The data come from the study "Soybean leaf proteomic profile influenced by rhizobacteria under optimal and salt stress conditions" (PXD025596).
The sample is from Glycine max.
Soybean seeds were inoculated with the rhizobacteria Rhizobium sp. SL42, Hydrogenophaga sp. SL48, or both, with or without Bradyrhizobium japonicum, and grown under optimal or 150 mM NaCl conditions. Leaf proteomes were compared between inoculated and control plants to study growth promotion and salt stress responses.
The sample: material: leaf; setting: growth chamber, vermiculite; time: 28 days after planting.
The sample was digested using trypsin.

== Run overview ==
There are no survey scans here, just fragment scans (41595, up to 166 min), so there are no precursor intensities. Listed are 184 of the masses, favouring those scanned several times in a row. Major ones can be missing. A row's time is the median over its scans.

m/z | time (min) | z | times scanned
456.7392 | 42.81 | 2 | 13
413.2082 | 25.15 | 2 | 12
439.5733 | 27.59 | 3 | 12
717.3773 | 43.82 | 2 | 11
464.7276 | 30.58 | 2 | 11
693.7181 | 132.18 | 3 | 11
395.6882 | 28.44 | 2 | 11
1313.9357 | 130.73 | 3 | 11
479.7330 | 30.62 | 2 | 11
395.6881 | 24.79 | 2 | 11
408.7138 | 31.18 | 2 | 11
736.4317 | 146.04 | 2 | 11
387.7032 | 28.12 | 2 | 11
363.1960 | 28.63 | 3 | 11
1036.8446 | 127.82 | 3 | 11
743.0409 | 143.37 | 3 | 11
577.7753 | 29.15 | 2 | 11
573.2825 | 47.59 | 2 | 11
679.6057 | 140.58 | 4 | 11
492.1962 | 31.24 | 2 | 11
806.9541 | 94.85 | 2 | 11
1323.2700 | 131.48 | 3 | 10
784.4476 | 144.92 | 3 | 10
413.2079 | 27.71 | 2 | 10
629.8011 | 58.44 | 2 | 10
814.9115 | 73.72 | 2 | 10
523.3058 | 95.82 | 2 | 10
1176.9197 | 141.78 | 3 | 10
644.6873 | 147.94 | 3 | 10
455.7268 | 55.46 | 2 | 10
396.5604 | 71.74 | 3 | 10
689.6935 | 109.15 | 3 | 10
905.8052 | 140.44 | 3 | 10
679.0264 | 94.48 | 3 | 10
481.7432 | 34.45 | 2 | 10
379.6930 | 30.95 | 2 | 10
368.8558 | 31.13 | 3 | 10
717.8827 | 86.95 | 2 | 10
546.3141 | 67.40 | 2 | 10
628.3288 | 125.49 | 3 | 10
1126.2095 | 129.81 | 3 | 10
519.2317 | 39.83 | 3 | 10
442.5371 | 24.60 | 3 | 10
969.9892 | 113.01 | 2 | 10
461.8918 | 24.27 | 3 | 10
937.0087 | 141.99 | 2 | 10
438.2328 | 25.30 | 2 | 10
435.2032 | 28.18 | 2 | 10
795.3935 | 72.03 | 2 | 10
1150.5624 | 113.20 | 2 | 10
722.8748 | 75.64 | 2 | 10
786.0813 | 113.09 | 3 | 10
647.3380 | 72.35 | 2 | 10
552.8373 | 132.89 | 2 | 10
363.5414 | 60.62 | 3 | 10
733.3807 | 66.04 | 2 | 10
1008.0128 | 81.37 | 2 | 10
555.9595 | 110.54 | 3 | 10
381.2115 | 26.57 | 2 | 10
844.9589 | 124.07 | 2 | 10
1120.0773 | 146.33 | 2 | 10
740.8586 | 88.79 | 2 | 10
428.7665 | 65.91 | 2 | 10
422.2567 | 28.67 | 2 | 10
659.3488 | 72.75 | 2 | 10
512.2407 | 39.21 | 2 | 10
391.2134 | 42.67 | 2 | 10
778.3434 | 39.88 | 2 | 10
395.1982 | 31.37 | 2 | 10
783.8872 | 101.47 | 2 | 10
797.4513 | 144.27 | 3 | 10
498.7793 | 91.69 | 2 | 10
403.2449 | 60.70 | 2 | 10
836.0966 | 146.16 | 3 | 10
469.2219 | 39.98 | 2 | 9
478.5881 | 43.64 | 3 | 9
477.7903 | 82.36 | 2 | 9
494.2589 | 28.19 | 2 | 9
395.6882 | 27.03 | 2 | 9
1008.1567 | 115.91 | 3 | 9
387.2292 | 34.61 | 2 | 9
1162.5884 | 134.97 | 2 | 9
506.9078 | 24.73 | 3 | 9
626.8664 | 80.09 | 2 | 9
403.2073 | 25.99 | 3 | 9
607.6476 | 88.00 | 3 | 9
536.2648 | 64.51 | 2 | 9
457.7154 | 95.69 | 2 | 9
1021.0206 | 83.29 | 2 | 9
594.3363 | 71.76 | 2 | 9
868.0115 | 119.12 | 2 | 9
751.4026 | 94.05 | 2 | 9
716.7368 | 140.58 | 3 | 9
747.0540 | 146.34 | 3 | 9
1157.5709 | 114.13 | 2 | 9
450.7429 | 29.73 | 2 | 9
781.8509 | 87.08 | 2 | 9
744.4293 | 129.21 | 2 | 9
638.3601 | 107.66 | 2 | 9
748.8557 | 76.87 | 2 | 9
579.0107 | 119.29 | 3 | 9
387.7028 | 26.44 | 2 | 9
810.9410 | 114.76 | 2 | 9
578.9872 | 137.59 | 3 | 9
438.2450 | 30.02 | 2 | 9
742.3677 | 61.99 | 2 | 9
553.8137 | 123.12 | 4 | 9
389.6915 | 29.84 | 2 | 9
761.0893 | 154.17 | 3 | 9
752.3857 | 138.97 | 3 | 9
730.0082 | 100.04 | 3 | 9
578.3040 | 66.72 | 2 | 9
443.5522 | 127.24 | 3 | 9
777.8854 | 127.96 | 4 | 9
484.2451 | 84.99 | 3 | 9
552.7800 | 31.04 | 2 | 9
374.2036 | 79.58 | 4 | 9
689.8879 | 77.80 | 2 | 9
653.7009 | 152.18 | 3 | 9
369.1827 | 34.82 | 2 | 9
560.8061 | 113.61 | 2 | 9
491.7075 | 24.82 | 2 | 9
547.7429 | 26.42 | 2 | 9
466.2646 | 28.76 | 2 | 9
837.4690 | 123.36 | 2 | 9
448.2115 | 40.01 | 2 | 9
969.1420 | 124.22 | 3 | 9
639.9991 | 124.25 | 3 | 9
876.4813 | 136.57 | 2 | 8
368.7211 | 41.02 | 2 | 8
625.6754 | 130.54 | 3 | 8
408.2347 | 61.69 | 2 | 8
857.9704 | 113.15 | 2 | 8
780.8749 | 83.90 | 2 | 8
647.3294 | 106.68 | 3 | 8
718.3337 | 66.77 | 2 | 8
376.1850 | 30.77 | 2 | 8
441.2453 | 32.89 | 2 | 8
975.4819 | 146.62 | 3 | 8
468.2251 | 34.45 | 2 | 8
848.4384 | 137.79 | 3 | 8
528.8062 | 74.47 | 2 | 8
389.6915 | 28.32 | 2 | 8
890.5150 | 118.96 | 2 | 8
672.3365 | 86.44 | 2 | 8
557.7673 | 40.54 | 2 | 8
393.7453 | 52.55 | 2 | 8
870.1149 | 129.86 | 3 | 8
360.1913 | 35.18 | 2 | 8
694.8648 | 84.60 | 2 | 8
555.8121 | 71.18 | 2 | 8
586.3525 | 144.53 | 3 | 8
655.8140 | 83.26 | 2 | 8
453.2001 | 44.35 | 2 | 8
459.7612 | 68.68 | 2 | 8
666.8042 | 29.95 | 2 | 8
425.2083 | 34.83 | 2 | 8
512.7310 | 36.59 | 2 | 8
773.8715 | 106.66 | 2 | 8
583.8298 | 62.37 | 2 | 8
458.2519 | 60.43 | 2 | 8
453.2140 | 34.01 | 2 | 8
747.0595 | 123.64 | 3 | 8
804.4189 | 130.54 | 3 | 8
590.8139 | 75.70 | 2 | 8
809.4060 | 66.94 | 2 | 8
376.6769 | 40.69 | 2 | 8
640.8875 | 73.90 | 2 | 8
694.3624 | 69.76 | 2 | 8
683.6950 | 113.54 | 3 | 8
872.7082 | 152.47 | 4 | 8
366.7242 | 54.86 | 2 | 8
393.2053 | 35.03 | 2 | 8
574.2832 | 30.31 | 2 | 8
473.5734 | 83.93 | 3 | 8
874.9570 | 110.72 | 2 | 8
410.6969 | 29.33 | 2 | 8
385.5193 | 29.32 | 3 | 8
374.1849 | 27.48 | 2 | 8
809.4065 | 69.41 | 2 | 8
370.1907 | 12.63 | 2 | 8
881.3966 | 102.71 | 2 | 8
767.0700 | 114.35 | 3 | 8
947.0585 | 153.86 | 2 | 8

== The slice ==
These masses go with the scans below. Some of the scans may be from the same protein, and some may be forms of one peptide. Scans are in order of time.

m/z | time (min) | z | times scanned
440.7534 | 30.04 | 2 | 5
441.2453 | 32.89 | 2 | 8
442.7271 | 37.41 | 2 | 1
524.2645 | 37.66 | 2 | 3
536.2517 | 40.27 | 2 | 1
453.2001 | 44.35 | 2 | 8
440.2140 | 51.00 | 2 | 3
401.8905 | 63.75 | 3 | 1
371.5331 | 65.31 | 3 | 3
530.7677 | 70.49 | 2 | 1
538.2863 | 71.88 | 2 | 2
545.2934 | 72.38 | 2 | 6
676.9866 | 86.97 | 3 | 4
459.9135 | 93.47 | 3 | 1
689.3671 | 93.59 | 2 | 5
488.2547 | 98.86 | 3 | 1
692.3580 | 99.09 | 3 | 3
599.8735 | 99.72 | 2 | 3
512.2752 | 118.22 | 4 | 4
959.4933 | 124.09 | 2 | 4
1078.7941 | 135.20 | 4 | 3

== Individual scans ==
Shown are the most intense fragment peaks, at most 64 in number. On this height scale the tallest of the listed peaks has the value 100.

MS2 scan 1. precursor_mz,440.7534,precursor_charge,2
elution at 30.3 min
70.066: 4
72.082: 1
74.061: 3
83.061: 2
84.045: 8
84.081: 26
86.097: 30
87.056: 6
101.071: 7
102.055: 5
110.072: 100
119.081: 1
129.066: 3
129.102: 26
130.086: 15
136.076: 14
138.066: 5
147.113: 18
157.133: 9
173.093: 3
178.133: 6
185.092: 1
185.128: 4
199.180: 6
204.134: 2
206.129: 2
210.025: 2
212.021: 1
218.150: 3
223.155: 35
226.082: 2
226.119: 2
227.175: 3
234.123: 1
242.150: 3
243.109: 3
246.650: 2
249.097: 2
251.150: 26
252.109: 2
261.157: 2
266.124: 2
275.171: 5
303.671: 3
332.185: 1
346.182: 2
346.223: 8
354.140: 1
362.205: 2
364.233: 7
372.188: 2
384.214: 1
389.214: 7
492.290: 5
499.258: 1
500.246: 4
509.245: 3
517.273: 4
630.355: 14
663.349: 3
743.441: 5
Ions assigned:
147.113 → y1 +K
218.150 → y2 +A
275.171 → y3 +G
389.214 → y4 +N
517.273 → y5 +Q
630.355 → y6 +I
743.441 → y7 +L
251.150 → b2 +HL
364.233 → b3 +I
492.290 → b4 +Q
246.650 → b4²⁺
303.671 → b5²⁺ +N
332.185 → b6²⁺ +G
129.102 → y1-H2O
130.086 → y1-NH3
372.188 → y4-NH3
500.246 → y5-NH3
346.223 → b3-H2O
223.155 → a2
129.066 → internal GA
199.180 → internal LI-CO
227.175 → internal LI
242.150 → internal IQ
243.109 → internal QN
84.045 → Q-NH3 immonium
84.081 → K-NH3 immonium
86.097 → L/I immonium
87.056 → N immonium
101.071 → Q immonium
110.072 → H immonium
Potential peptides:
1. HLIQNGAK, very high, 99%
From: Phosphoglycerate kinase (LOC100795933, I1KTX8)

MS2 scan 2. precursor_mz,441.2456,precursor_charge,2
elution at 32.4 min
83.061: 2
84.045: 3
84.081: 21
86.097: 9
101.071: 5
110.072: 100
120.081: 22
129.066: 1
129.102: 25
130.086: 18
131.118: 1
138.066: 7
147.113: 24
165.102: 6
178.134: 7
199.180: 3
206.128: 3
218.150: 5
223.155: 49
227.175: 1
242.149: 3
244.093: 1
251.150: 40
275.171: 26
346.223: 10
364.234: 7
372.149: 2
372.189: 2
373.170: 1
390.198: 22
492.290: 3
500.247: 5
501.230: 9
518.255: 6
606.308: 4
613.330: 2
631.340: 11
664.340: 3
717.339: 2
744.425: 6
Relative to scan 1, this peptide measures about 0.98 Da heavier. The peaks in common include scan 1's b2, b3, b4, y1, y2 and y3. Shifted by that mass: that scan's y4 to 390.198, y5 to 518.255, y6 to 631.340, y7 to 744.425.
Ions assigned:
147.113 → y1 +K
218.150 → y2 +A
275.171 → y3 +G
390.198 → y4 +N[+0.9840]
518.255 → y5 +Q
631.340 → y6 +I
744.425 → y7 +L
251.150 → b2 +HL
364.234 → b3 +I
492.290 → b4 +Q
664.340 → b6 +N[+0.9840]G
129.102 → y1-H2O
130.086 → y1-NH3
372.189 → y4-H2O
373.170 → y4-NH3
501.230 → y5-NH3
346.223 → b3-H2O
223.155 → a2
129.066 → internal GA
199.180 → internal LI-CO
227.175 → internal LI
242.149 → internal IQ
244.093 → internal QN[+0.9840]
372.149 → internal QN[+0.9840]GA
84.045 → Q-NH3 immonium
84.081 → K-NH3 immonium
86.097 → L/I immonium
101.071 → Q immonium
110.072 → H immonium
Potential peptides:
1. HLIQN[+0.9840]GAK, very high, 99%
From: Phosphoglycerate kinase (LOC100795933, I1KTX8)

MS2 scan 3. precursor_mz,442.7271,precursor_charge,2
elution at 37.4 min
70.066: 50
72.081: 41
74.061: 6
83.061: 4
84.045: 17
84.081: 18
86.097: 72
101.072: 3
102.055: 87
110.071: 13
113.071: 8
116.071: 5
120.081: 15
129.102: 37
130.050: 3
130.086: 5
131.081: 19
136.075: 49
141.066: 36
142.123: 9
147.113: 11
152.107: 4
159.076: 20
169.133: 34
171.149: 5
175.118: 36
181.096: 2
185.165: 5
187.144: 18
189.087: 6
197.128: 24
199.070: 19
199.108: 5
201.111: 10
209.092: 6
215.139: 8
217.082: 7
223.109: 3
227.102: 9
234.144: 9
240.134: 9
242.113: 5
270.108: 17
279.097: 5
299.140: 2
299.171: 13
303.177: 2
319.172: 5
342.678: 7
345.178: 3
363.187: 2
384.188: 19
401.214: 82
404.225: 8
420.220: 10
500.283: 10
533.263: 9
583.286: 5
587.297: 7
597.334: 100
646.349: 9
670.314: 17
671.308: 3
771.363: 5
Ions assigned:
175.118 → y1 +R
319.172 → y3 +SG
420.220 → y4 +T
583.286 → y5 +Y
670.314 → y6 +S
771.363 → y7 +T
215.139 → b2 +LT
197.128 → b2-H2O
187.144 → a2
74.061 → T immonium
86.097 → L/I immonium
136.075 → Y immonium
Potential peptides:
1. LTSYTSGR, high, 90%
From: Aminomethyltransferase folate-binding domain-containing protein (LOC100814706, I1K4A3)

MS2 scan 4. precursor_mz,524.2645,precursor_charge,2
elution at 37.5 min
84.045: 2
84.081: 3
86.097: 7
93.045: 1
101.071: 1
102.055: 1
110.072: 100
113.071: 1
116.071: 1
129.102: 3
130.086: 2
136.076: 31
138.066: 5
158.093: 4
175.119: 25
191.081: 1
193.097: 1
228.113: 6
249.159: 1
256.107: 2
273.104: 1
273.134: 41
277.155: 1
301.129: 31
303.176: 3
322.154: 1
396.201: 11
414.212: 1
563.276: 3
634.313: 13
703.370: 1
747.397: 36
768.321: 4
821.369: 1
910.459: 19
Ions assigned:
175.119 → y1 +R
563.276 → y5
634.313 → y6 +A
747.397 → y7 +L
910.459 → y8 +Y
301.129 → b2 +HY
414.212 → b3 +L
158.093 → y1-NH3
396.201 → b3-H2O
273.134 → a2
249.159 → internal YL-CO
277.155 → internal YL
84.045 → E-H2O immonium
86.097 → L/I immonium
102.055 → E immonium
110.072 → H immonium
136.076 → Y immonium
Potential peptides:
1. HYLASTAER, very high, 99%
From: PsbP C-terminal domain-containing protein (LOC100776365, I1JUI8)

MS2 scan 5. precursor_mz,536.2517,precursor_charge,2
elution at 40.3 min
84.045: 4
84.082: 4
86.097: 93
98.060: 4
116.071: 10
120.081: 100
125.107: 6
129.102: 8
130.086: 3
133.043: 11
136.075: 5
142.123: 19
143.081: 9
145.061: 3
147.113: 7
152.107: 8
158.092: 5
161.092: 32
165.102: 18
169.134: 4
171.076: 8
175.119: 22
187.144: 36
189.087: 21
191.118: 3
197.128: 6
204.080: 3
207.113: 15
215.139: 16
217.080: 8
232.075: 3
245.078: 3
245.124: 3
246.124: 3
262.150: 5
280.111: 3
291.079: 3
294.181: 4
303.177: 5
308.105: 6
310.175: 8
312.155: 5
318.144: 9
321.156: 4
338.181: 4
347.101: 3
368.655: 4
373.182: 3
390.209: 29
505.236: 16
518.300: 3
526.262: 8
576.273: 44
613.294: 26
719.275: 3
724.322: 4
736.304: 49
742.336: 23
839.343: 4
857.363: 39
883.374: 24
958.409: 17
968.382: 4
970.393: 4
Ions assigned:
175.119 → y1 +R
338.181 → y2 +Y
526.262 → y4 +ST
613.294 → y5 +S
742.336 → y6 +E
857.363 → y7 +D
958.409 → y8 +T
215.139 → b2 +LT
158.092 → y1-NH3
321.156 → y2-NH3
724.322 → y6-H2O
197.128 → b2-H2O
312.155 → b3-H2O
187.144 → a2
84.045 → E-H2O immonium
86.097 → L/I immonium
136.075 → Y immonium
Potential peptides:
1. LTDESSTYR, very high, 99%
From: PsbP C-terminal domain-containing protein (LOC100776365, I1JUI8)
Likely interfering peptide: TSFC[+57.0215]ADQSR/2 at m/z 536.23, with b2 189.087, y2 262.150, y3 390.209, y4 505.236, y5 576.273, y6 736.304, y7 883.374

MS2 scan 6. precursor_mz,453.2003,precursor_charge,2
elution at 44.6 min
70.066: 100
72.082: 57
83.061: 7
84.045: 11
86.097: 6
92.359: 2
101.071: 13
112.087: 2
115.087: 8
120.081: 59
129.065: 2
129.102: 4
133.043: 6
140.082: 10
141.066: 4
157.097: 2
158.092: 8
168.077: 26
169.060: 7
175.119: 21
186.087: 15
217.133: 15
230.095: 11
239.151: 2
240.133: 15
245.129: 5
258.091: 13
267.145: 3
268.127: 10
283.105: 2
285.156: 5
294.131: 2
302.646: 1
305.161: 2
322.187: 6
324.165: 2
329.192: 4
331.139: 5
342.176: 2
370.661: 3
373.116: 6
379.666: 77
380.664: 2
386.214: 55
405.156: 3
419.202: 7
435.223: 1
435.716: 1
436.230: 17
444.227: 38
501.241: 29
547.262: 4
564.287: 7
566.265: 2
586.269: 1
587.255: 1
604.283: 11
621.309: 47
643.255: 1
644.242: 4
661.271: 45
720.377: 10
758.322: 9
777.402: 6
Ions assigned:
175.119 → y1 +R
329.192 → y3 +PG
386.214 → y4 +G
501.241 → y5 +D
661.271 → y6 +C[+57.0215]
331.139 → y6²⁺
758.322 → y7 +P
379.666 → y7²⁺
245.129 → b2 +FP
405.156 → b3 +C[+57.0215]
158.092 → y1-NH3
643.255 → y6-H2O
644.242 → y6-NH3
370.661 → y7-H2O²⁺
217.133 → a2
230.095 → internal PC[+57.0215]-CO
258.091 → internal PC[+57.0215]
373.116 → internal PC[+57.0215]D
70.066 → P immonium
112.087 → R-NH3 immonium
120.081 → F immonium
133.043 → C(cam) immonium
Potential peptides:
1. FPC[+57.0215]DGPGR, very high, 99%
From: Photosystem I P700 chlorophyll a apoprotein A1 (psaA, Q2PMU3) (or a close relative)
Likely interfering peptide: QGVGQNFR/2 at m/z 453.23, with b2 186.087, b3 285.156, y2 322.187, b4 342.176, y3 436.230, y4 564.287, y5 621.309, y6 720.377, y7 777.402

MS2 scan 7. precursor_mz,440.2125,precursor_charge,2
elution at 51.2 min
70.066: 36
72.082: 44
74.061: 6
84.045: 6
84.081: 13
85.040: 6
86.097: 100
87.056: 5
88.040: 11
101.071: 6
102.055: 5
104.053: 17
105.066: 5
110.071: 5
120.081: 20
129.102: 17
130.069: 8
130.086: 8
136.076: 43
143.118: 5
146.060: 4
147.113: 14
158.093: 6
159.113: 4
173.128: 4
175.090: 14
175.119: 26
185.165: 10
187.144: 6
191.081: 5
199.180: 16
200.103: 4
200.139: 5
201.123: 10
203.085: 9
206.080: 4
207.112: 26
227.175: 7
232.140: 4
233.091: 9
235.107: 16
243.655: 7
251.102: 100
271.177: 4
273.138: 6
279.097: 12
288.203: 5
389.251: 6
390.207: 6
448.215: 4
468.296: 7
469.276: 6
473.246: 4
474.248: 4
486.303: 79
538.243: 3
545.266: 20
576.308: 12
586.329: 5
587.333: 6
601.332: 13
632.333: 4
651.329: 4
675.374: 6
Ions assigned:
175.119 → y1 +R
288.203 → y2 +I
389.251 → y3 +T
486.303 → y4 +P
243.655 → y4²⁺
601.332 → y5 +D
279.097 → b2 +DY
158.093 → y1-NH3
271.177 → y2-NH3
468.296 → y4-H2O
469.276 → y4-NH3
88.040 → a1
251.102 → a2
70.066 → P immonium
74.061 → T immonium
86.097 → L/I immonium
136.076 → Y immonium
Potential peptides:
1. DYDPTIR, very high, 99%
From: Photosystem I P700 chlorophyll a apoprotein A1 (psaA, Q2PMU3)

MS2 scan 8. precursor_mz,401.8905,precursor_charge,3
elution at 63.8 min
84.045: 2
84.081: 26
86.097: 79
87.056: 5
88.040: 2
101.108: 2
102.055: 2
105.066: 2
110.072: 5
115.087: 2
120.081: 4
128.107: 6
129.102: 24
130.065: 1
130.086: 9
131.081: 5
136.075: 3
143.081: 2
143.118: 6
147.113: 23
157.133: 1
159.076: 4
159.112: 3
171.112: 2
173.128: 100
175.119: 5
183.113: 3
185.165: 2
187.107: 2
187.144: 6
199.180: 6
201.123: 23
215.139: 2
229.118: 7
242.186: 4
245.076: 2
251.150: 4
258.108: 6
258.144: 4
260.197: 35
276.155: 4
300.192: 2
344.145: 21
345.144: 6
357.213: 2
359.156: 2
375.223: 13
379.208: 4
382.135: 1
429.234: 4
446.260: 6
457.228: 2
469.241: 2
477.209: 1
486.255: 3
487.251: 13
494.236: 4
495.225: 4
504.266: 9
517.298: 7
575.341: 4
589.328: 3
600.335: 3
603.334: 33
Ions assigned:
147.113 → y1 +K
260.197 → y2 +L
375.223 → y3 +D
446.260 → y4 +A
517.298 → y5 +A
487.251 → b5
600.335 → b6 +L
129.102 → y1-H2O
130.086 → y1-NH3
242.186 → y2-H2O
357.213 → y3-H2O
429.234 → y4-NH3
486.255 → y10-NH3²⁺
469.241 → b5-H2O
101.108 → a1
258.108 → internal AAD
359.156 → internal SVGD
84.081 → K-NH3 immonium
86.097 → L/I immonium
88.040 → D immonium
Potential peptides:
1. KSVGDLSAADLK, very high, 99%
From: Phosphoglycerate kinase (LOC100795933, I1KTX8)

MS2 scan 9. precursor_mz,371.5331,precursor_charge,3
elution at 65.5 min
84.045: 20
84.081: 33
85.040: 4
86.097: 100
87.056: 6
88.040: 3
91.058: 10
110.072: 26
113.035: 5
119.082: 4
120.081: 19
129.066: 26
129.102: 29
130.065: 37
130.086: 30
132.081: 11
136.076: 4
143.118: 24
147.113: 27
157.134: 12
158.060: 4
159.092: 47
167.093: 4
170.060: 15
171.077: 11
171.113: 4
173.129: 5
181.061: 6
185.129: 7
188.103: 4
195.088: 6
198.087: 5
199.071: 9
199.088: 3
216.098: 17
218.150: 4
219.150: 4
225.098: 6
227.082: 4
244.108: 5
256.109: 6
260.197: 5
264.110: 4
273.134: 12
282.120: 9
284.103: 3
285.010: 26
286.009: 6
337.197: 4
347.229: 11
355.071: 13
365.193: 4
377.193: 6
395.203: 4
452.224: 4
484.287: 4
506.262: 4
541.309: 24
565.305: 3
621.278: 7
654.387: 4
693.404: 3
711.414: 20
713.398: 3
Ions assigned:
147.113 → y1 +K
260.197 → y2 +I
347.229 → y3 +S
484.287 → y4 +H
541.309 → y5 +G
654.387 → y6 +I
711.414 → y7 +G
216.098 → b2 +TN
129.102 → y1-H2O
130.086 → y1-NH3
693.404 → y7-H2O
198.087 → b2-H2O
199.071 → b2-NH3
188.103 → a2
143.118 → internal GI-CO
167.093 → internal GH-CO
171.113 → internal GI
195.088 → internal GH
225.098 → internal HS
244.108 → internal WG
264.110 → internal GHS-H2O
282.120 → internal GHS
365.193 → internal GIGH
395.203 → internal IGHS
84.081 → K-NH3 immonium
86.097 → L/I immonium
87.056 → N immonium
110.072 → H immonium
159.092 → W immonium
Potential peptides:
1. TNWGIGHSIK, very high, 99%
From: Photosystem I P700 chlorophyll a apoprotein A1 (psaA, Q2PMU3)

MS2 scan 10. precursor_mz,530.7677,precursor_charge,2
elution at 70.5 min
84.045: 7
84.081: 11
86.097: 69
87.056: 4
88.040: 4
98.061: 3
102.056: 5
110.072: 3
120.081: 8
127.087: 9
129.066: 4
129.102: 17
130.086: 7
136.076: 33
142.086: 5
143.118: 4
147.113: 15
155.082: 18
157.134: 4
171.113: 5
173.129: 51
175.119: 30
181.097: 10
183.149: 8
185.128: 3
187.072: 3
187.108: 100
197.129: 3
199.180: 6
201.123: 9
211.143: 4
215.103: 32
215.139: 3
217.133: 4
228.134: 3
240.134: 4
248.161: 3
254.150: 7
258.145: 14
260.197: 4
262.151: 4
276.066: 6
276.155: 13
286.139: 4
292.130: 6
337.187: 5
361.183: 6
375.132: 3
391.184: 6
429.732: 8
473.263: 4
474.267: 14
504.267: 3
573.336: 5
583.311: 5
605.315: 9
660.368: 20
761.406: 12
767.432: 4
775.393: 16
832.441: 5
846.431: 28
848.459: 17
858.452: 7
Ions assigned:
175.119 → y1 +R
361.183 → y3 +AD
474.267 → y4 +L
573.336 → y5 +V
660.368 → y6 +S
775.393 → y7 +D
846.431 → y8 +A
215.103 → b2 +DV
286.139 → b3 +A
88.040 → a1
187.108 → a2
258.145 → a3
143.118 → internal VA-CO
157.134 → internal LA-CO
171.113 → internal VA
185.128 → internal LA
187.072 → internal AD
86.097 → L/I immonium
Potential peptides:
1. DVADSVLADR, very high, 99%
From: PsbP C-terminal domain-containing protein (LOC100776365, I1JUI8)
Likely interfering peptide: SLPGVTIDEK/2 at m/z 529.79, with y1 147.113, b2 201.123, y2 276.155, y3 391.184, y4 504.267, y5 605.315, y7 761.406, y8 858.452

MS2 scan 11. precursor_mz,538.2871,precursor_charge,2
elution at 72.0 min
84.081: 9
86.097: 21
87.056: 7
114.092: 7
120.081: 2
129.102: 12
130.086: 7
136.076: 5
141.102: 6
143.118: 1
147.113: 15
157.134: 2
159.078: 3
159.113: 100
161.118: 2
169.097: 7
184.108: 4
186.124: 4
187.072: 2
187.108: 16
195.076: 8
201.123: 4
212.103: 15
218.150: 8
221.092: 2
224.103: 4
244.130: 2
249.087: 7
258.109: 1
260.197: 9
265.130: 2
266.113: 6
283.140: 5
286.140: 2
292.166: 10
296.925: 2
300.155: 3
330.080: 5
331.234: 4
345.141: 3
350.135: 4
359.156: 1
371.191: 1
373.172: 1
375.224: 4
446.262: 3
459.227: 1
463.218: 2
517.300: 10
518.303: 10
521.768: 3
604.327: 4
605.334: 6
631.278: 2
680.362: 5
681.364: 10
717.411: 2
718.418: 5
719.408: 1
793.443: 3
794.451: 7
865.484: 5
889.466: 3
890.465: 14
Relative to scan 8, the neutral mass is about 128.09 Da lighter. The peaks in common include scan 8's y1, y2, y3, y4 and y5. Moved by the same mass: that scan's b5 to 359.156 (b4 here).
Ions assigned:
147.113 → y1 +K
260.197 → y2 +L
375.224 → y3 +D
446.262 → y4 +A
517.300 → y5 +A
604.327 → y6 +S
717.411 → y7 +L
889.466 → y9 +GD
187.108 → b2 +SV
244.130 → b3 +G
359.156 → b4 +D
129.102 → y1-H2O
130.086 → y1-NH3
169.097 → b2-H2O
159.113 → a2
159.078 → internal SA
187.072 → internal AD
201.123 → internal LS
258.109 → internal AAD
286.140 → internal GDL
300.155 → internal ADL
345.141 → internal SAAD
371.191 → internal AADL
373.172 → internal GDLS
84.081 → K-NH3 immonium
86.097 → L/I immonium
Potential peptides:
1. SVGDLSAADLK, very high, 99%
From: Phosphoglycerate kinase (LOC100795933, I1KTX8)
Likely interfering peptide: NPALYGELAK/2 at m/z 538.29, with b2 212.103, y2 218.150, b3 283.140, y3 331.234, y6 680.362, y7 793.443

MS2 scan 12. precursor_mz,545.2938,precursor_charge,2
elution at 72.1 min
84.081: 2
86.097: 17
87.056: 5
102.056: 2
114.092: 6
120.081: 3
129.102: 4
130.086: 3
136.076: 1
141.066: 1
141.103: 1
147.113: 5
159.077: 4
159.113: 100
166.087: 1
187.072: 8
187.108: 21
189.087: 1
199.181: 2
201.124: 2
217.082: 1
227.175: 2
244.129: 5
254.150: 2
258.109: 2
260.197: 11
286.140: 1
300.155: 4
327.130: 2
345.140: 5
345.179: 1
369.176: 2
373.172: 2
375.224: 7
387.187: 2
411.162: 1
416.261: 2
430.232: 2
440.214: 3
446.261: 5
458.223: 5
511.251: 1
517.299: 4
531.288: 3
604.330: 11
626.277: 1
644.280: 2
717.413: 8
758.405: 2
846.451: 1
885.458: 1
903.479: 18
Ions assigned:
147.113 → y1 +K
260.197 → y2 +L
375.224 → y3 +D
446.261 → y4 +A
517.299 → y5 +A
604.330 → y6 +S
717.413 → y7 +L
846.451 → y8 +E
903.479 → y9 +G
187.108 → b2 +SV
244.129 → b3 +G
373.172 → b4 +E
129.102 → y1-H2O
130.086 → y1-NH3
159.113 → a2
345.179 → a4
141.066 → internal SA-H2O
159.077 → internal SA
187.072 → internal GE
201.124 → internal LS
258.109 → internal AAD
286.140 → internal VGE
300.155 → internal GEL
345.140 → internal SAAD
387.187 → internal GELS
84.081 → K-NH3 immonium
86.097 → L/I immonium
102.056 → E immonium
Potential peptides:
1. SVGELSAADLK, very high, 99%
From: a variant or close relative of Phosphoglycerate kinase (LOC100795933, I1KTX8)

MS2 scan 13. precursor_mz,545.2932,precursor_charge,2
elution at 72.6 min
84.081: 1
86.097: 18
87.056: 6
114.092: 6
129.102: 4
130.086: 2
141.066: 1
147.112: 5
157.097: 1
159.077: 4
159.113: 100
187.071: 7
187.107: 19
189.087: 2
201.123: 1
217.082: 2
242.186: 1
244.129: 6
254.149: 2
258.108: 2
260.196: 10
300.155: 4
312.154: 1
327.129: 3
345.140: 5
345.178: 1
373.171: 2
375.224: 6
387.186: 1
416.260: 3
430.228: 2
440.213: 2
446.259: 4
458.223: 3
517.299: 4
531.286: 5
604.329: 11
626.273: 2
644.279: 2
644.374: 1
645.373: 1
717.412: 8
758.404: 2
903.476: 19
Same precursor as scan 12 and at about the same time. Shared peaks include that scan's y1, y2, y3, y4, y5, y6, y7 and y9.
Ions assigned:
147.112 → y1 +K
260.196 → y2 +L
375.224 → y3 +D
446.259 → y4 +A
517.299 → y5 +A
604.329 → y6 +S
717.412 → y7 +L
903.476 → y9 +GE
187.107 → b2 +SV
244.129 → b3 +G
373.171 → b4 +E
129.102 → y1-H2O
130.086 → y1-NH3
242.186 → y2-H2O
159.113 → a2
345.178 → a4
141.066 → internal SA-H2O
157.097 → internal VG
159.077 → internal SA
187.071 → internal GE
201.123 → internal LS
258.108 → internal AAD
300.155 → internal GEL
345.140 → internal SAAD
387.186 → internal GELS
84.081 → K-NH3 immonium
86.097 → L/I immonium
Potential peptides:
1. SVGELSAADLK, very high, 99%
From: a variant or close relative of Phosphoglycerate kinase (LOC100795933, I1KTX8)

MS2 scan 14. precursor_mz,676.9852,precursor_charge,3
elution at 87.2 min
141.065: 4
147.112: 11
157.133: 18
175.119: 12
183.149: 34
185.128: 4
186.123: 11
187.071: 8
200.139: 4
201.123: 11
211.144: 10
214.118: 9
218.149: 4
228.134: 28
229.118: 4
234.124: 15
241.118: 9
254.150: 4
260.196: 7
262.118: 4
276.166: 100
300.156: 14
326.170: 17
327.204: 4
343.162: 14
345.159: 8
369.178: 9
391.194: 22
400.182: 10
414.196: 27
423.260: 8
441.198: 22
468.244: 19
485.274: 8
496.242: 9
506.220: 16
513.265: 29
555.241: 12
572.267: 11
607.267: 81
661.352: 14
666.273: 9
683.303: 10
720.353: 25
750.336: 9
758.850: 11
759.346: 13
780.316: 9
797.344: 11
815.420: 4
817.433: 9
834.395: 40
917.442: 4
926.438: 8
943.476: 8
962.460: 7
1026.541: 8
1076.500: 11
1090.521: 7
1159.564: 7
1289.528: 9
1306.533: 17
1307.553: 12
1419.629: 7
Ions assigned:
175.119 → y1 +R
276.166 → y2 +T
391.194 → y3 +D
506.220 → y4 +D
607.267 → y5 +T
720.353 → y6 +I
834.395 → y7 +N
962.460 → y8 +Q
1076.500 → y9 +N
1306.533 → y11 +DD
1419.629 → y12 +L
758.850 → y13²⁺ +P
187.071 → b2 +AD
300.156 → b3 +L
414.196 → b4 +N
513.265 → b5 +V
1289.528 → y11-NH3
750.336 → y13-NH3²⁺
496.242 → b5-NH3
485.274 → a5
183.149 → internal PL-CO
186.123 → internal NV-CO
200.139 → internal LN-CO
201.123 → internal DL-CO
211.144 → internal PL
214.118 → internal NV
228.134 → internal LN
229.118 → internal DL
326.170 → internal PLD
327.204 → internal LNV
343.162 → internal DLN
441.198 → internal PLDD
555.241 → internal PLDDN
683.303 → internal PLDDNQ
759.346 → y13²⁺ isotope
Potential peptides:
1. ADLNVPLDDNQNITDDTR, very high, 99%
From: Phosphoglycerate kinase (LOC100795933, I1KTX8)

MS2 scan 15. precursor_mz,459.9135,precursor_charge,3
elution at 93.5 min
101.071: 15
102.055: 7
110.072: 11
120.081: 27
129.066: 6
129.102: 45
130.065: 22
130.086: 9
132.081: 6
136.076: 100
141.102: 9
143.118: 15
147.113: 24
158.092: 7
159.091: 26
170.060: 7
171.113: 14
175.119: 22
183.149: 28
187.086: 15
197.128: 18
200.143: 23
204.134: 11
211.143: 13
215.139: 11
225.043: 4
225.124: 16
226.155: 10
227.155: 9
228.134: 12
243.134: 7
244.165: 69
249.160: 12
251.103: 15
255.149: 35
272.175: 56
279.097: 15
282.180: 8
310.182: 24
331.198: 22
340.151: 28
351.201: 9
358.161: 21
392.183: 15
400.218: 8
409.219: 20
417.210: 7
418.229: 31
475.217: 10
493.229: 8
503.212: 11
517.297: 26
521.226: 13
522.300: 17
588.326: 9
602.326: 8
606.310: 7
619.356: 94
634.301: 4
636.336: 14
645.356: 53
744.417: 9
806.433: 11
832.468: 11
Ions assigned:
147.113 → y1 +K
244.165 → y2 +P
331.198 → y3 +S
418.229 → y4 +S
517.297 → y5 +V
645.356 → y7 +GA
744.417 → y8 +V
243.134 → b2 +EL
358.161 → b3 +D
521.226 → b4 +Y
129.102 → y1-H2O
130.086 → y1-NH3
226.155 → y2-H2O
400.218 → y4-H2O
225.124 → b2-H2O
340.151 → b3-H2O
503.212 → b4-H2O
102.055 → a1
215.139 → a2
493.229 → a4
228.134 → internal VGA
392.183 → internal LDY
136.076 → Y immonium
Potential peptides:
1. ELDYLVGAVSSPK, very high, 99%
From: a variant or close relative of Phosphoglycerate kinase (LOC100795933, I1KTX8)

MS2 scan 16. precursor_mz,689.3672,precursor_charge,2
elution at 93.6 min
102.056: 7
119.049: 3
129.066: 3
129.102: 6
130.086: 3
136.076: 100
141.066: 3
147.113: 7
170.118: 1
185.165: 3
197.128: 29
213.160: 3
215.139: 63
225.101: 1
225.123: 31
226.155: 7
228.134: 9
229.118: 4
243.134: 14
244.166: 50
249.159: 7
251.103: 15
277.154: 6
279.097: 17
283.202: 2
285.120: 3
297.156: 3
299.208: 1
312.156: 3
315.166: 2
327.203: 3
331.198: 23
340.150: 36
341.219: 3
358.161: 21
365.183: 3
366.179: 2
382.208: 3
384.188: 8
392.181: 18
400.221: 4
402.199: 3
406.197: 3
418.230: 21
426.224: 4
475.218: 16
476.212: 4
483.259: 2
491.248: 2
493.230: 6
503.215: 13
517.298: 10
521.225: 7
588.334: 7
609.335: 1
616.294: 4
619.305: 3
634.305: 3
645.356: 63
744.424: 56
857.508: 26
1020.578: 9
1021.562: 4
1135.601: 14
Same neutral mass as scan 15, in a different charge state and at about the same time. Recurring here: that scan's b4, y1, y2, y3, y4, y5, y7 and y8.
Ions assigned:
147.113 → y1 +K
244.166 → y2 +P
331.198 → y3 +S
418.230 → y4 +S
517.298 → y5 +V
588.334 → y6 +A
645.356 → y7 +G
744.424 → y8 +V
857.508 → y9 +L
1020.578 → y10 +Y
1135.601 → y11 +D
243.134 → b2 +EL
358.161 → b3 +D
521.225 → b4 +Y
634.305 → b5 +L
129.102 → y1-H2O
130.086 → y1-NH3
226.155 → y2-H2O
400.221 → y4-H2O
225.123 → b2-H2O
340.150 → b3-H2O
503.215 → b4-H2O
616.294 → b5-H2O
102.056 → a1
215.139 → a2
493.230 → a4
129.066 → internal GA
185.165 → internal LV-CO
213.160 → internal LV
228.134 → internal VGA
229.118 → internal LD
249.159 → internal YL-CO
251.103 → internal DY-CO
277.154 → internal YL
279.097 → internal DY
315.166 → internal GAVS
327.203 → internal VGAV
341.219 → internal LVGA
392.181 → internal LDY
491.248 → internal DYLV
136.076 → Y immonium
Potential peptides:
1. ELDYLVGAVSSPK, very high, 99%
From: a variant or close relative of Phosphoglycerate kinase (LOC100795933, I1KTX8)

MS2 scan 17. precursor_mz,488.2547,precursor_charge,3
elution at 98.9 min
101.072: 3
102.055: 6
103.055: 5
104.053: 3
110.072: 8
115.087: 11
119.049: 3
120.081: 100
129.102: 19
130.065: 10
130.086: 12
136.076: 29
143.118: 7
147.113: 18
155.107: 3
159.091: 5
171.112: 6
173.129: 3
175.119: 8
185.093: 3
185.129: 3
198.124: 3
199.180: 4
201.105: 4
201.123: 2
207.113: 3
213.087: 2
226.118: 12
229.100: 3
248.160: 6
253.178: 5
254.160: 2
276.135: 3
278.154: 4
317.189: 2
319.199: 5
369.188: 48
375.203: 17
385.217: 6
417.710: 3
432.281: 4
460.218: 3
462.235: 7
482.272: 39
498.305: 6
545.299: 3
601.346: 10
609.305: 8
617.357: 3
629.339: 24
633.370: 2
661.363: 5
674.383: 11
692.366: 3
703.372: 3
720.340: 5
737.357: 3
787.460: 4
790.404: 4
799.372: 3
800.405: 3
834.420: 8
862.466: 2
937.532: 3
Ions assigned:
147.113 → y1 +K
278.154 → y2 +M
375.203 → y3 +P
462.235 → y4 +S
609.305 → y5 +F
737.357 → y6 +Q
834.420 → y7 +P
417.710 → y7²⁺
254.160 → b2 +RP
369.188 → b3 +D
482.272 → b4 +I
629.339 → b5 +F
129.102 → y1-H2O
130.086 → y1-NH3
720.340 → y6-NH3
601.346 → a5
185.093 → internal SP
198.124 → internal PQ-CO
201.105 → internal PM-CO
213.087 → internal PD
226.118 → internal PQ
229.100 → internal PM
276.135 → internal QF
460.218 → internal PQFS
101.072 → Q immonium
104.053 → M immonium
120.081 → F immonium
Potential peptides:
1. RPDIFPQFSPMK, very high, 99%
From: Uncharacterized protein (LOC100814232, C6SZF7)
Likely interfering peptide: IRDLYEQLIATK/3 at m/z 488.28, with y2 248.160, y3 319.199, b3 385.217, y4 432.281, b4 498.305, b5 661.363, b6 790.404

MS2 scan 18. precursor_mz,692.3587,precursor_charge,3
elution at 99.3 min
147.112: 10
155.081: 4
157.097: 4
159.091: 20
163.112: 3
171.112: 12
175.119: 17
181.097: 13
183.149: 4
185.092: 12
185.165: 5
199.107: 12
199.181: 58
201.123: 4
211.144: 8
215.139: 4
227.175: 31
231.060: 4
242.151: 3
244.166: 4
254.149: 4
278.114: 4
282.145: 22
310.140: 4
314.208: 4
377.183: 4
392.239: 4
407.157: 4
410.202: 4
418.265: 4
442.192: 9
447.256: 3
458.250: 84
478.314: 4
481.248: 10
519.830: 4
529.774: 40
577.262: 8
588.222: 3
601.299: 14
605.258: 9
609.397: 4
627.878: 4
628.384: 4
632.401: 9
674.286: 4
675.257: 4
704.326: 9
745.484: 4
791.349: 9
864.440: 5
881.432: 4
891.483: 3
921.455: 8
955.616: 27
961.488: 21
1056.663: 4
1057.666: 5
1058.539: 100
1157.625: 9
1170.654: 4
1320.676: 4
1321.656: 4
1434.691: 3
Ions assigned:
175.119 → y1 +R
458.250 → y3 +PW
864.440 → y6 +YKD
961.488 → y7 +P
481.248 → y7²⁺
1058.539 → y8 +P
529.774 → y8²⁺
1320.676 → y10 +YV
881.432 → y14²⁺
227.175 → b2 +LL
314.208 → b3 +S
199.181 → a2
157.097 → internal SP-CO
171.112 → internal PT-CO
181.097 → internal PT-H2O
185.092 → internal SP
199.107 → internal PT
201.123 → internal LS
278.114 → internal NY
377.183 → internal NYV
407.157 → internal ENY
442.192 → internal PTEN
601.299 → internal PPYKD
605.258 → internal PTENY
704.326 → internal PTENYV
159.091 → W immonium
Potential peptides:
1. LLSPTENYVPPYKDPWR, very high, 99%
From: PsbP C-terminal domain-containing protein (LOC100776365, I1JUI8)

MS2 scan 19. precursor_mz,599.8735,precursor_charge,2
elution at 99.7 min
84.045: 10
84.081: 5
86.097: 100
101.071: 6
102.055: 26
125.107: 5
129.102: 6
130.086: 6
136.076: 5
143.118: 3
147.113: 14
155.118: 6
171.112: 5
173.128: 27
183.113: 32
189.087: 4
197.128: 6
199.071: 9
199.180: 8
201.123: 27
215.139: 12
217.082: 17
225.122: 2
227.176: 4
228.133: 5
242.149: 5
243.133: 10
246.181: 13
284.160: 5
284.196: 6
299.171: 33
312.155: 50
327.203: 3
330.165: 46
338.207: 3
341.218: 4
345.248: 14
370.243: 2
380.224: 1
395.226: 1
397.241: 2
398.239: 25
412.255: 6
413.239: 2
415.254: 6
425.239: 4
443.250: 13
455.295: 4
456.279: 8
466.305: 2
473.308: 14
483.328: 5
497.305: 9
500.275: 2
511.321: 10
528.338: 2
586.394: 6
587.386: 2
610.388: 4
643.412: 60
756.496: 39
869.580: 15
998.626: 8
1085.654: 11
Ions assigned:
147.113 → y1 +K
246.181 → y2 +V
345.248 → y3 +V
473.308 → y4 +Q
586.394 → y5 +I
643.412 → y6 +G
756.496 → y7 +I
869.580 → y8 +L
998.626 → y9 +E
1085.654 → y10 +S
201.123 → b2 +LS
330.165 → b3 +E
443.250 → b4 +L
129.102 → y1-H2O
130.086 → y1-NH3
455.295 → y4-H2O
456.279 → y4-NH3
370.243 → y7-NH3²⁺
183.113 → b2-H2O
312.155 → b3-H2O
425.239 → b4-H2O
173.128 → a2
415.254 → a4
143.118 → internal IG-CO
171.112 → internal IG
189.087 → internal SE-CO
199.071 → internal SE-H2O
199.180 → internal LI-CO
215.139 → internal EL-CO
217.082 → internal SE
225.122 → internal EL-H2O
227.176 → internal LI
228.133 → internal QV
242.149 → internal IQ
243.133 → internal EL
284.196 → internal LIG
299.171 → internal GIQ
327.203 → internal QVV
341.218 → internal IQV
398.239 → internal GIQV
412.255 → internal IGIQ
413.239 → internal ELIG
84.045 → E-H2O immonium
84.081 → K-NH3 immonium
86.097 → L/I immonium
101.071 → Q immonium
102.055 → E immonium
Potential peptides:
1. LSELIGIQVVK, very high, 99%
From: a variant or close relative of Phosphoglycerate kinase (LOC100795933, I1KTX8)

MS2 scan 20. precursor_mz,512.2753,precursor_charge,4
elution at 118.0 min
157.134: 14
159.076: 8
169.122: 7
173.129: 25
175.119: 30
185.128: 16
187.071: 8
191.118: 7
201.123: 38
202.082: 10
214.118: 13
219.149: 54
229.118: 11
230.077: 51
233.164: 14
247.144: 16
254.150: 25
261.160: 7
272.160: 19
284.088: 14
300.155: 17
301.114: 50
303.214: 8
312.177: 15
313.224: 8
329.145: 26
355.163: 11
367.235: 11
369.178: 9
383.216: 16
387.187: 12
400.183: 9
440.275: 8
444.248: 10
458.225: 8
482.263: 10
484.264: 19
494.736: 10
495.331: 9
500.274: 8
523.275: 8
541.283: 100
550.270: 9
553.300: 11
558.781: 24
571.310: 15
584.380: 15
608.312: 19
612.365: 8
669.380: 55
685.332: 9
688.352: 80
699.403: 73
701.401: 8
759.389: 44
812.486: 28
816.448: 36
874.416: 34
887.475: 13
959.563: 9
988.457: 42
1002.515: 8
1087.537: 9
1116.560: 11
Ions assigned:
175.119 → y1 +R
312.177 → y2 +H
383.216 → y3 +A
484.264 → y4 +T
541.283 → y5 +G
688.352 → y6 +F
759.389 → y7 +A
874.416 → y8 +D
988.457 → y9 +N
494.736 → y9²⁺
1087.537 → y10 +V
313.224 → b3 +KLA
584.380 → b6 +SLA
699.403 → b7 +D
812.486 → b8 +L
959.563 → b9 +F
523.275 → y5-H2O
495.331 → b5-H2O
157.134 → internal LA-CO
159.076 → internal AS
173.129 → internal SL-CO
185.128 → internal LA
187.071 → internal AD
201.123 → internal SL
202.082 → internal ND-CO
214.118 → internal VN
219.149 → internal FV-CO
229.118 → internal DL
230.077 → internal ND
233.164 → internal LF-CO
247.144 → internal FV
254.150 → internal LAS-H2O
261.160 → internal LF
272.160 → internal LAS
300.155 → internal LAD
301.114 → internal NDA
329.145 → internal VND
387.187 → internal SLAD
400.183 → internal VNDA
Potential peptides:
1. KLASLADLFVNDAFGTAHR, very high, 99%
From: a variant or close relative of Phosphoglycerate kinase (LOC100795933, I1KTX8)

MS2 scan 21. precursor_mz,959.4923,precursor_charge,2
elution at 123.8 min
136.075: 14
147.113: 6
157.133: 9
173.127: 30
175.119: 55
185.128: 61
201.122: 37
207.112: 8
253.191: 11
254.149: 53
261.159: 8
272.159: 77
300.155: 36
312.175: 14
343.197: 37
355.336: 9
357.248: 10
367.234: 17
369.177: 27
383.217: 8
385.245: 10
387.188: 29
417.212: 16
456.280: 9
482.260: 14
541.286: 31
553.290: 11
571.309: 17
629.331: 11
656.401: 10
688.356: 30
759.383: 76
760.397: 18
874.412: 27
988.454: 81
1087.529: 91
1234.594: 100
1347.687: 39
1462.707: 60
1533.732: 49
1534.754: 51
Against scan 20, the neutral mass is about 128.10 Da lighter. Shared peaks include that scan's y2, y3, y5, y6, y7, y8, y9 and y10. Shifted by that mass: scan 20's b3 to 185.128 (b2 here), b6 to 456.280 (b5 here), b7 to 571.309 (b6 here).
Ions assigned:
175.119 → y1 +R
312.175 → y2 +H
383.217 → y3 +A
541.286 → y5 +GT
688.356 → y6 +F
759.383 → y7 +A
874.412 → y8 +D
988.454 → y9 +N
1087.529 → y10 +V
1234.594 → y11 +F
1347.687 → y12 +L
1462.707 → y13 +D
1533.732 → y14 +A
185.128 → b2 +LA
272.159 → b3 +S
385.245 → b4 +L
456.280 → b5 +A
571.309 → b6 +D
254.149 → b3-H2O
367.234 → b4-H2O
553.290 → b6-H2O
157.133 → a2
357.248 → a4
173.127 → internal SL-CO
201.122 → internal SL
261.159 → internal LF
300.155 → internal LAD
343.197 → internal ASLA
387.188 → internal SLAD
Potential peptides:
1. LASLADLFVNDAFGTAHR, very high, 99%
From: a variant or close relative of Phosphoglycerate kinase (LOC100795933, I1KTX8)

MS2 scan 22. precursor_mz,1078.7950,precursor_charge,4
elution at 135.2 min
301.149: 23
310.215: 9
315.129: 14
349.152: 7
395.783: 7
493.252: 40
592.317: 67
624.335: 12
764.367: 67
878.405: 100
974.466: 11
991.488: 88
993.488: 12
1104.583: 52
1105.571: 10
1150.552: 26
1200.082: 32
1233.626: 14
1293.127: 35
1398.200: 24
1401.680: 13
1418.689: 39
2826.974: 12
Ions assigned:
493.252 → y5
592.317 → y6 +V
764.367 → y8 +GD
878.405 → y9 +N
991.488 → y10 +L
1104.583 → y11 +I
1233.626 → y12 +E
1418.689 → y14 +GQ
349.152 → b3 +FSN
1150.552 → b20²⁺
1200.082 → b21²⁺ +V
1293.127 → b22²⁺ +W
1398.200 → b24²⁺ +PI
974.466 → y10-NH3
1401.680 → y14-NH3
315.129 → internal GQE
624.335 → internal PIVGQE
Potential peptides:
1. FSNYEAWLSDPTHIRPSAQVVWPIVGQEILNGDVGGGFR, high, 90%
From: Photosystem I P700 chlorophyll a apoprotein A1 (psaA, Q2PMU3)

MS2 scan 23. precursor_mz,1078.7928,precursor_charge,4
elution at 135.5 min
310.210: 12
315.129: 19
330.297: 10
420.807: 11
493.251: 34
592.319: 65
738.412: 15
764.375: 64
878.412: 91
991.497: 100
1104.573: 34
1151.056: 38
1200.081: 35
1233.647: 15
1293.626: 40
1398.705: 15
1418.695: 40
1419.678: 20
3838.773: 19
The same precursor as scan 22 and at about the same time. Recurring here: that scan's b21²⁺, y5, y6, y8, y9, y10, y11 and y14.
Ions assigned:
493.251 → y5
592.319 → y6 +V
764.375 → y8 +GD
878.412 → y9 +N
991.497 → y10 +L
1104.573 → y11 +I
1418.695 → y14 +GQE
1200.081 → b21²⁺
310.210 → internal PIV
315.129 → internal GQE
Potential peptides:
1. FSNYEAWLSDPTHIRPSAQVVWPIVGQEILNGDVGGGFR, low, 60%
From: Photosystem I P700 chlorophyll a apoprotein A1 (psaA, Q2PMU3), if the peptide is right

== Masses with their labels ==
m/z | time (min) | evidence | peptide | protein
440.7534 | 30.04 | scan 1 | HLIQNGAK | Phosphoglycerate kinase (I1KTX8)
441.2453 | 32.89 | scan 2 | HLIQN[+0.9840]GAK | Phosphoglycerate kinase (I1KTX8)
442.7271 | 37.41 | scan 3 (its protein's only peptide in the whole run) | LTSYTSGR | Aminomethyltransferase folate-binding domain-containing protein (I1K4A3) (rests on one peptide)
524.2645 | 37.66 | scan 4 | HYLASTAER | PsbP C-terminal domain-containing protein (I1JUI8)
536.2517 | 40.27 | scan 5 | LTDESSTYR | PsbP C-terminal domain-containing protein (I1JUI8)
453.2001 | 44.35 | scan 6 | FPC[+57.0215]DGPGR | psaA (or a close relative)
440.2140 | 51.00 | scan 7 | DYDPTIR | psaA
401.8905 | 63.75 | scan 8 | KSVGDLSAADLK | Phosphoglycerate kinase (I1KTX8)
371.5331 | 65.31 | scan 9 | TNWGIGHSIK | psaA
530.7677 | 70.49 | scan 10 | DVADSVLADR | PsbP C-terminal domain-containing protein (I1JUI8)
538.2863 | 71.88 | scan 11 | SVGDLSAADLK | Phosphoglycerate kinase (I1KTX8)
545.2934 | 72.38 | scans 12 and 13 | SVGELSAADLK | a variant or close relative of Phosphoglycerate kinase (I1KTX8)
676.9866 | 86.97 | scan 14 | ADLNVPLDDNQNITDDTR | Phosphoglycerate kinase (I1KTX8)
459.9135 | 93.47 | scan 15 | ELDYLVGAVSSPK | a variant or close relative of Phosphoglycerate kinase (I1KTX8)
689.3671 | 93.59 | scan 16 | ELDYLVGAVSSPK | a variant or close relative of Phosphoglycerate kinase (I1KTX8)
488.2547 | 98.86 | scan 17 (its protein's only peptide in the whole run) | RPDIFPQFSPMK | Uncharacterized protein (C6SZF7) (rests on one peptide)
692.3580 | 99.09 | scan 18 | LLSPTENYVPPYKDPWR | PsbP C-terminal domain-containing protein (I1JUI8)
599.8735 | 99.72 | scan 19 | LSELIGIQVVK | a variant or close relative of Phosphoglycerate kinase (I1KTX8)
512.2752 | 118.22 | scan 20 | KLASLADLFVNDAFGTAHR | a variant or close relative of Phosphoglycerate kinase (I1KTX8)
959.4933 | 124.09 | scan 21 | LASLADLFVNDAFGTAHR | a variant or close relative of Phosphoglycerate kinase (I1KTX8)
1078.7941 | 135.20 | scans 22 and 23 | FSNYEAWLSDPTHIRPSAQVVWPIVGQEILNGDVGGGFR | psaA

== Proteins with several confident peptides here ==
- Scans 1, 2, 8, 11, 12, 13, 14, 15, 16, 19, 20 and 21: 9 peptides of Phosphoglycerate kinase (LOC100795933, I1KTX8) or of its close relatives.
- Scans 4, 5, 10 and 18: 4 peptides of PsbP C-terminal domain-containing protein (LOC100776365, I1JUI8). These scans cover residues 179-188, 231-248 and 280-296 of its 298 residues.
- Scans 6, 7, 9 and 22: 4 peptides of Photosystem I P700 chlorophyll a apoprotein A1 (psaA, Q2PMU3). These scans cover residues 95-133, 311-320, 413-419 and 571-578 of its 750 residues. 1 of the peptides could also come from a close relative. Scan 23 may belong here too.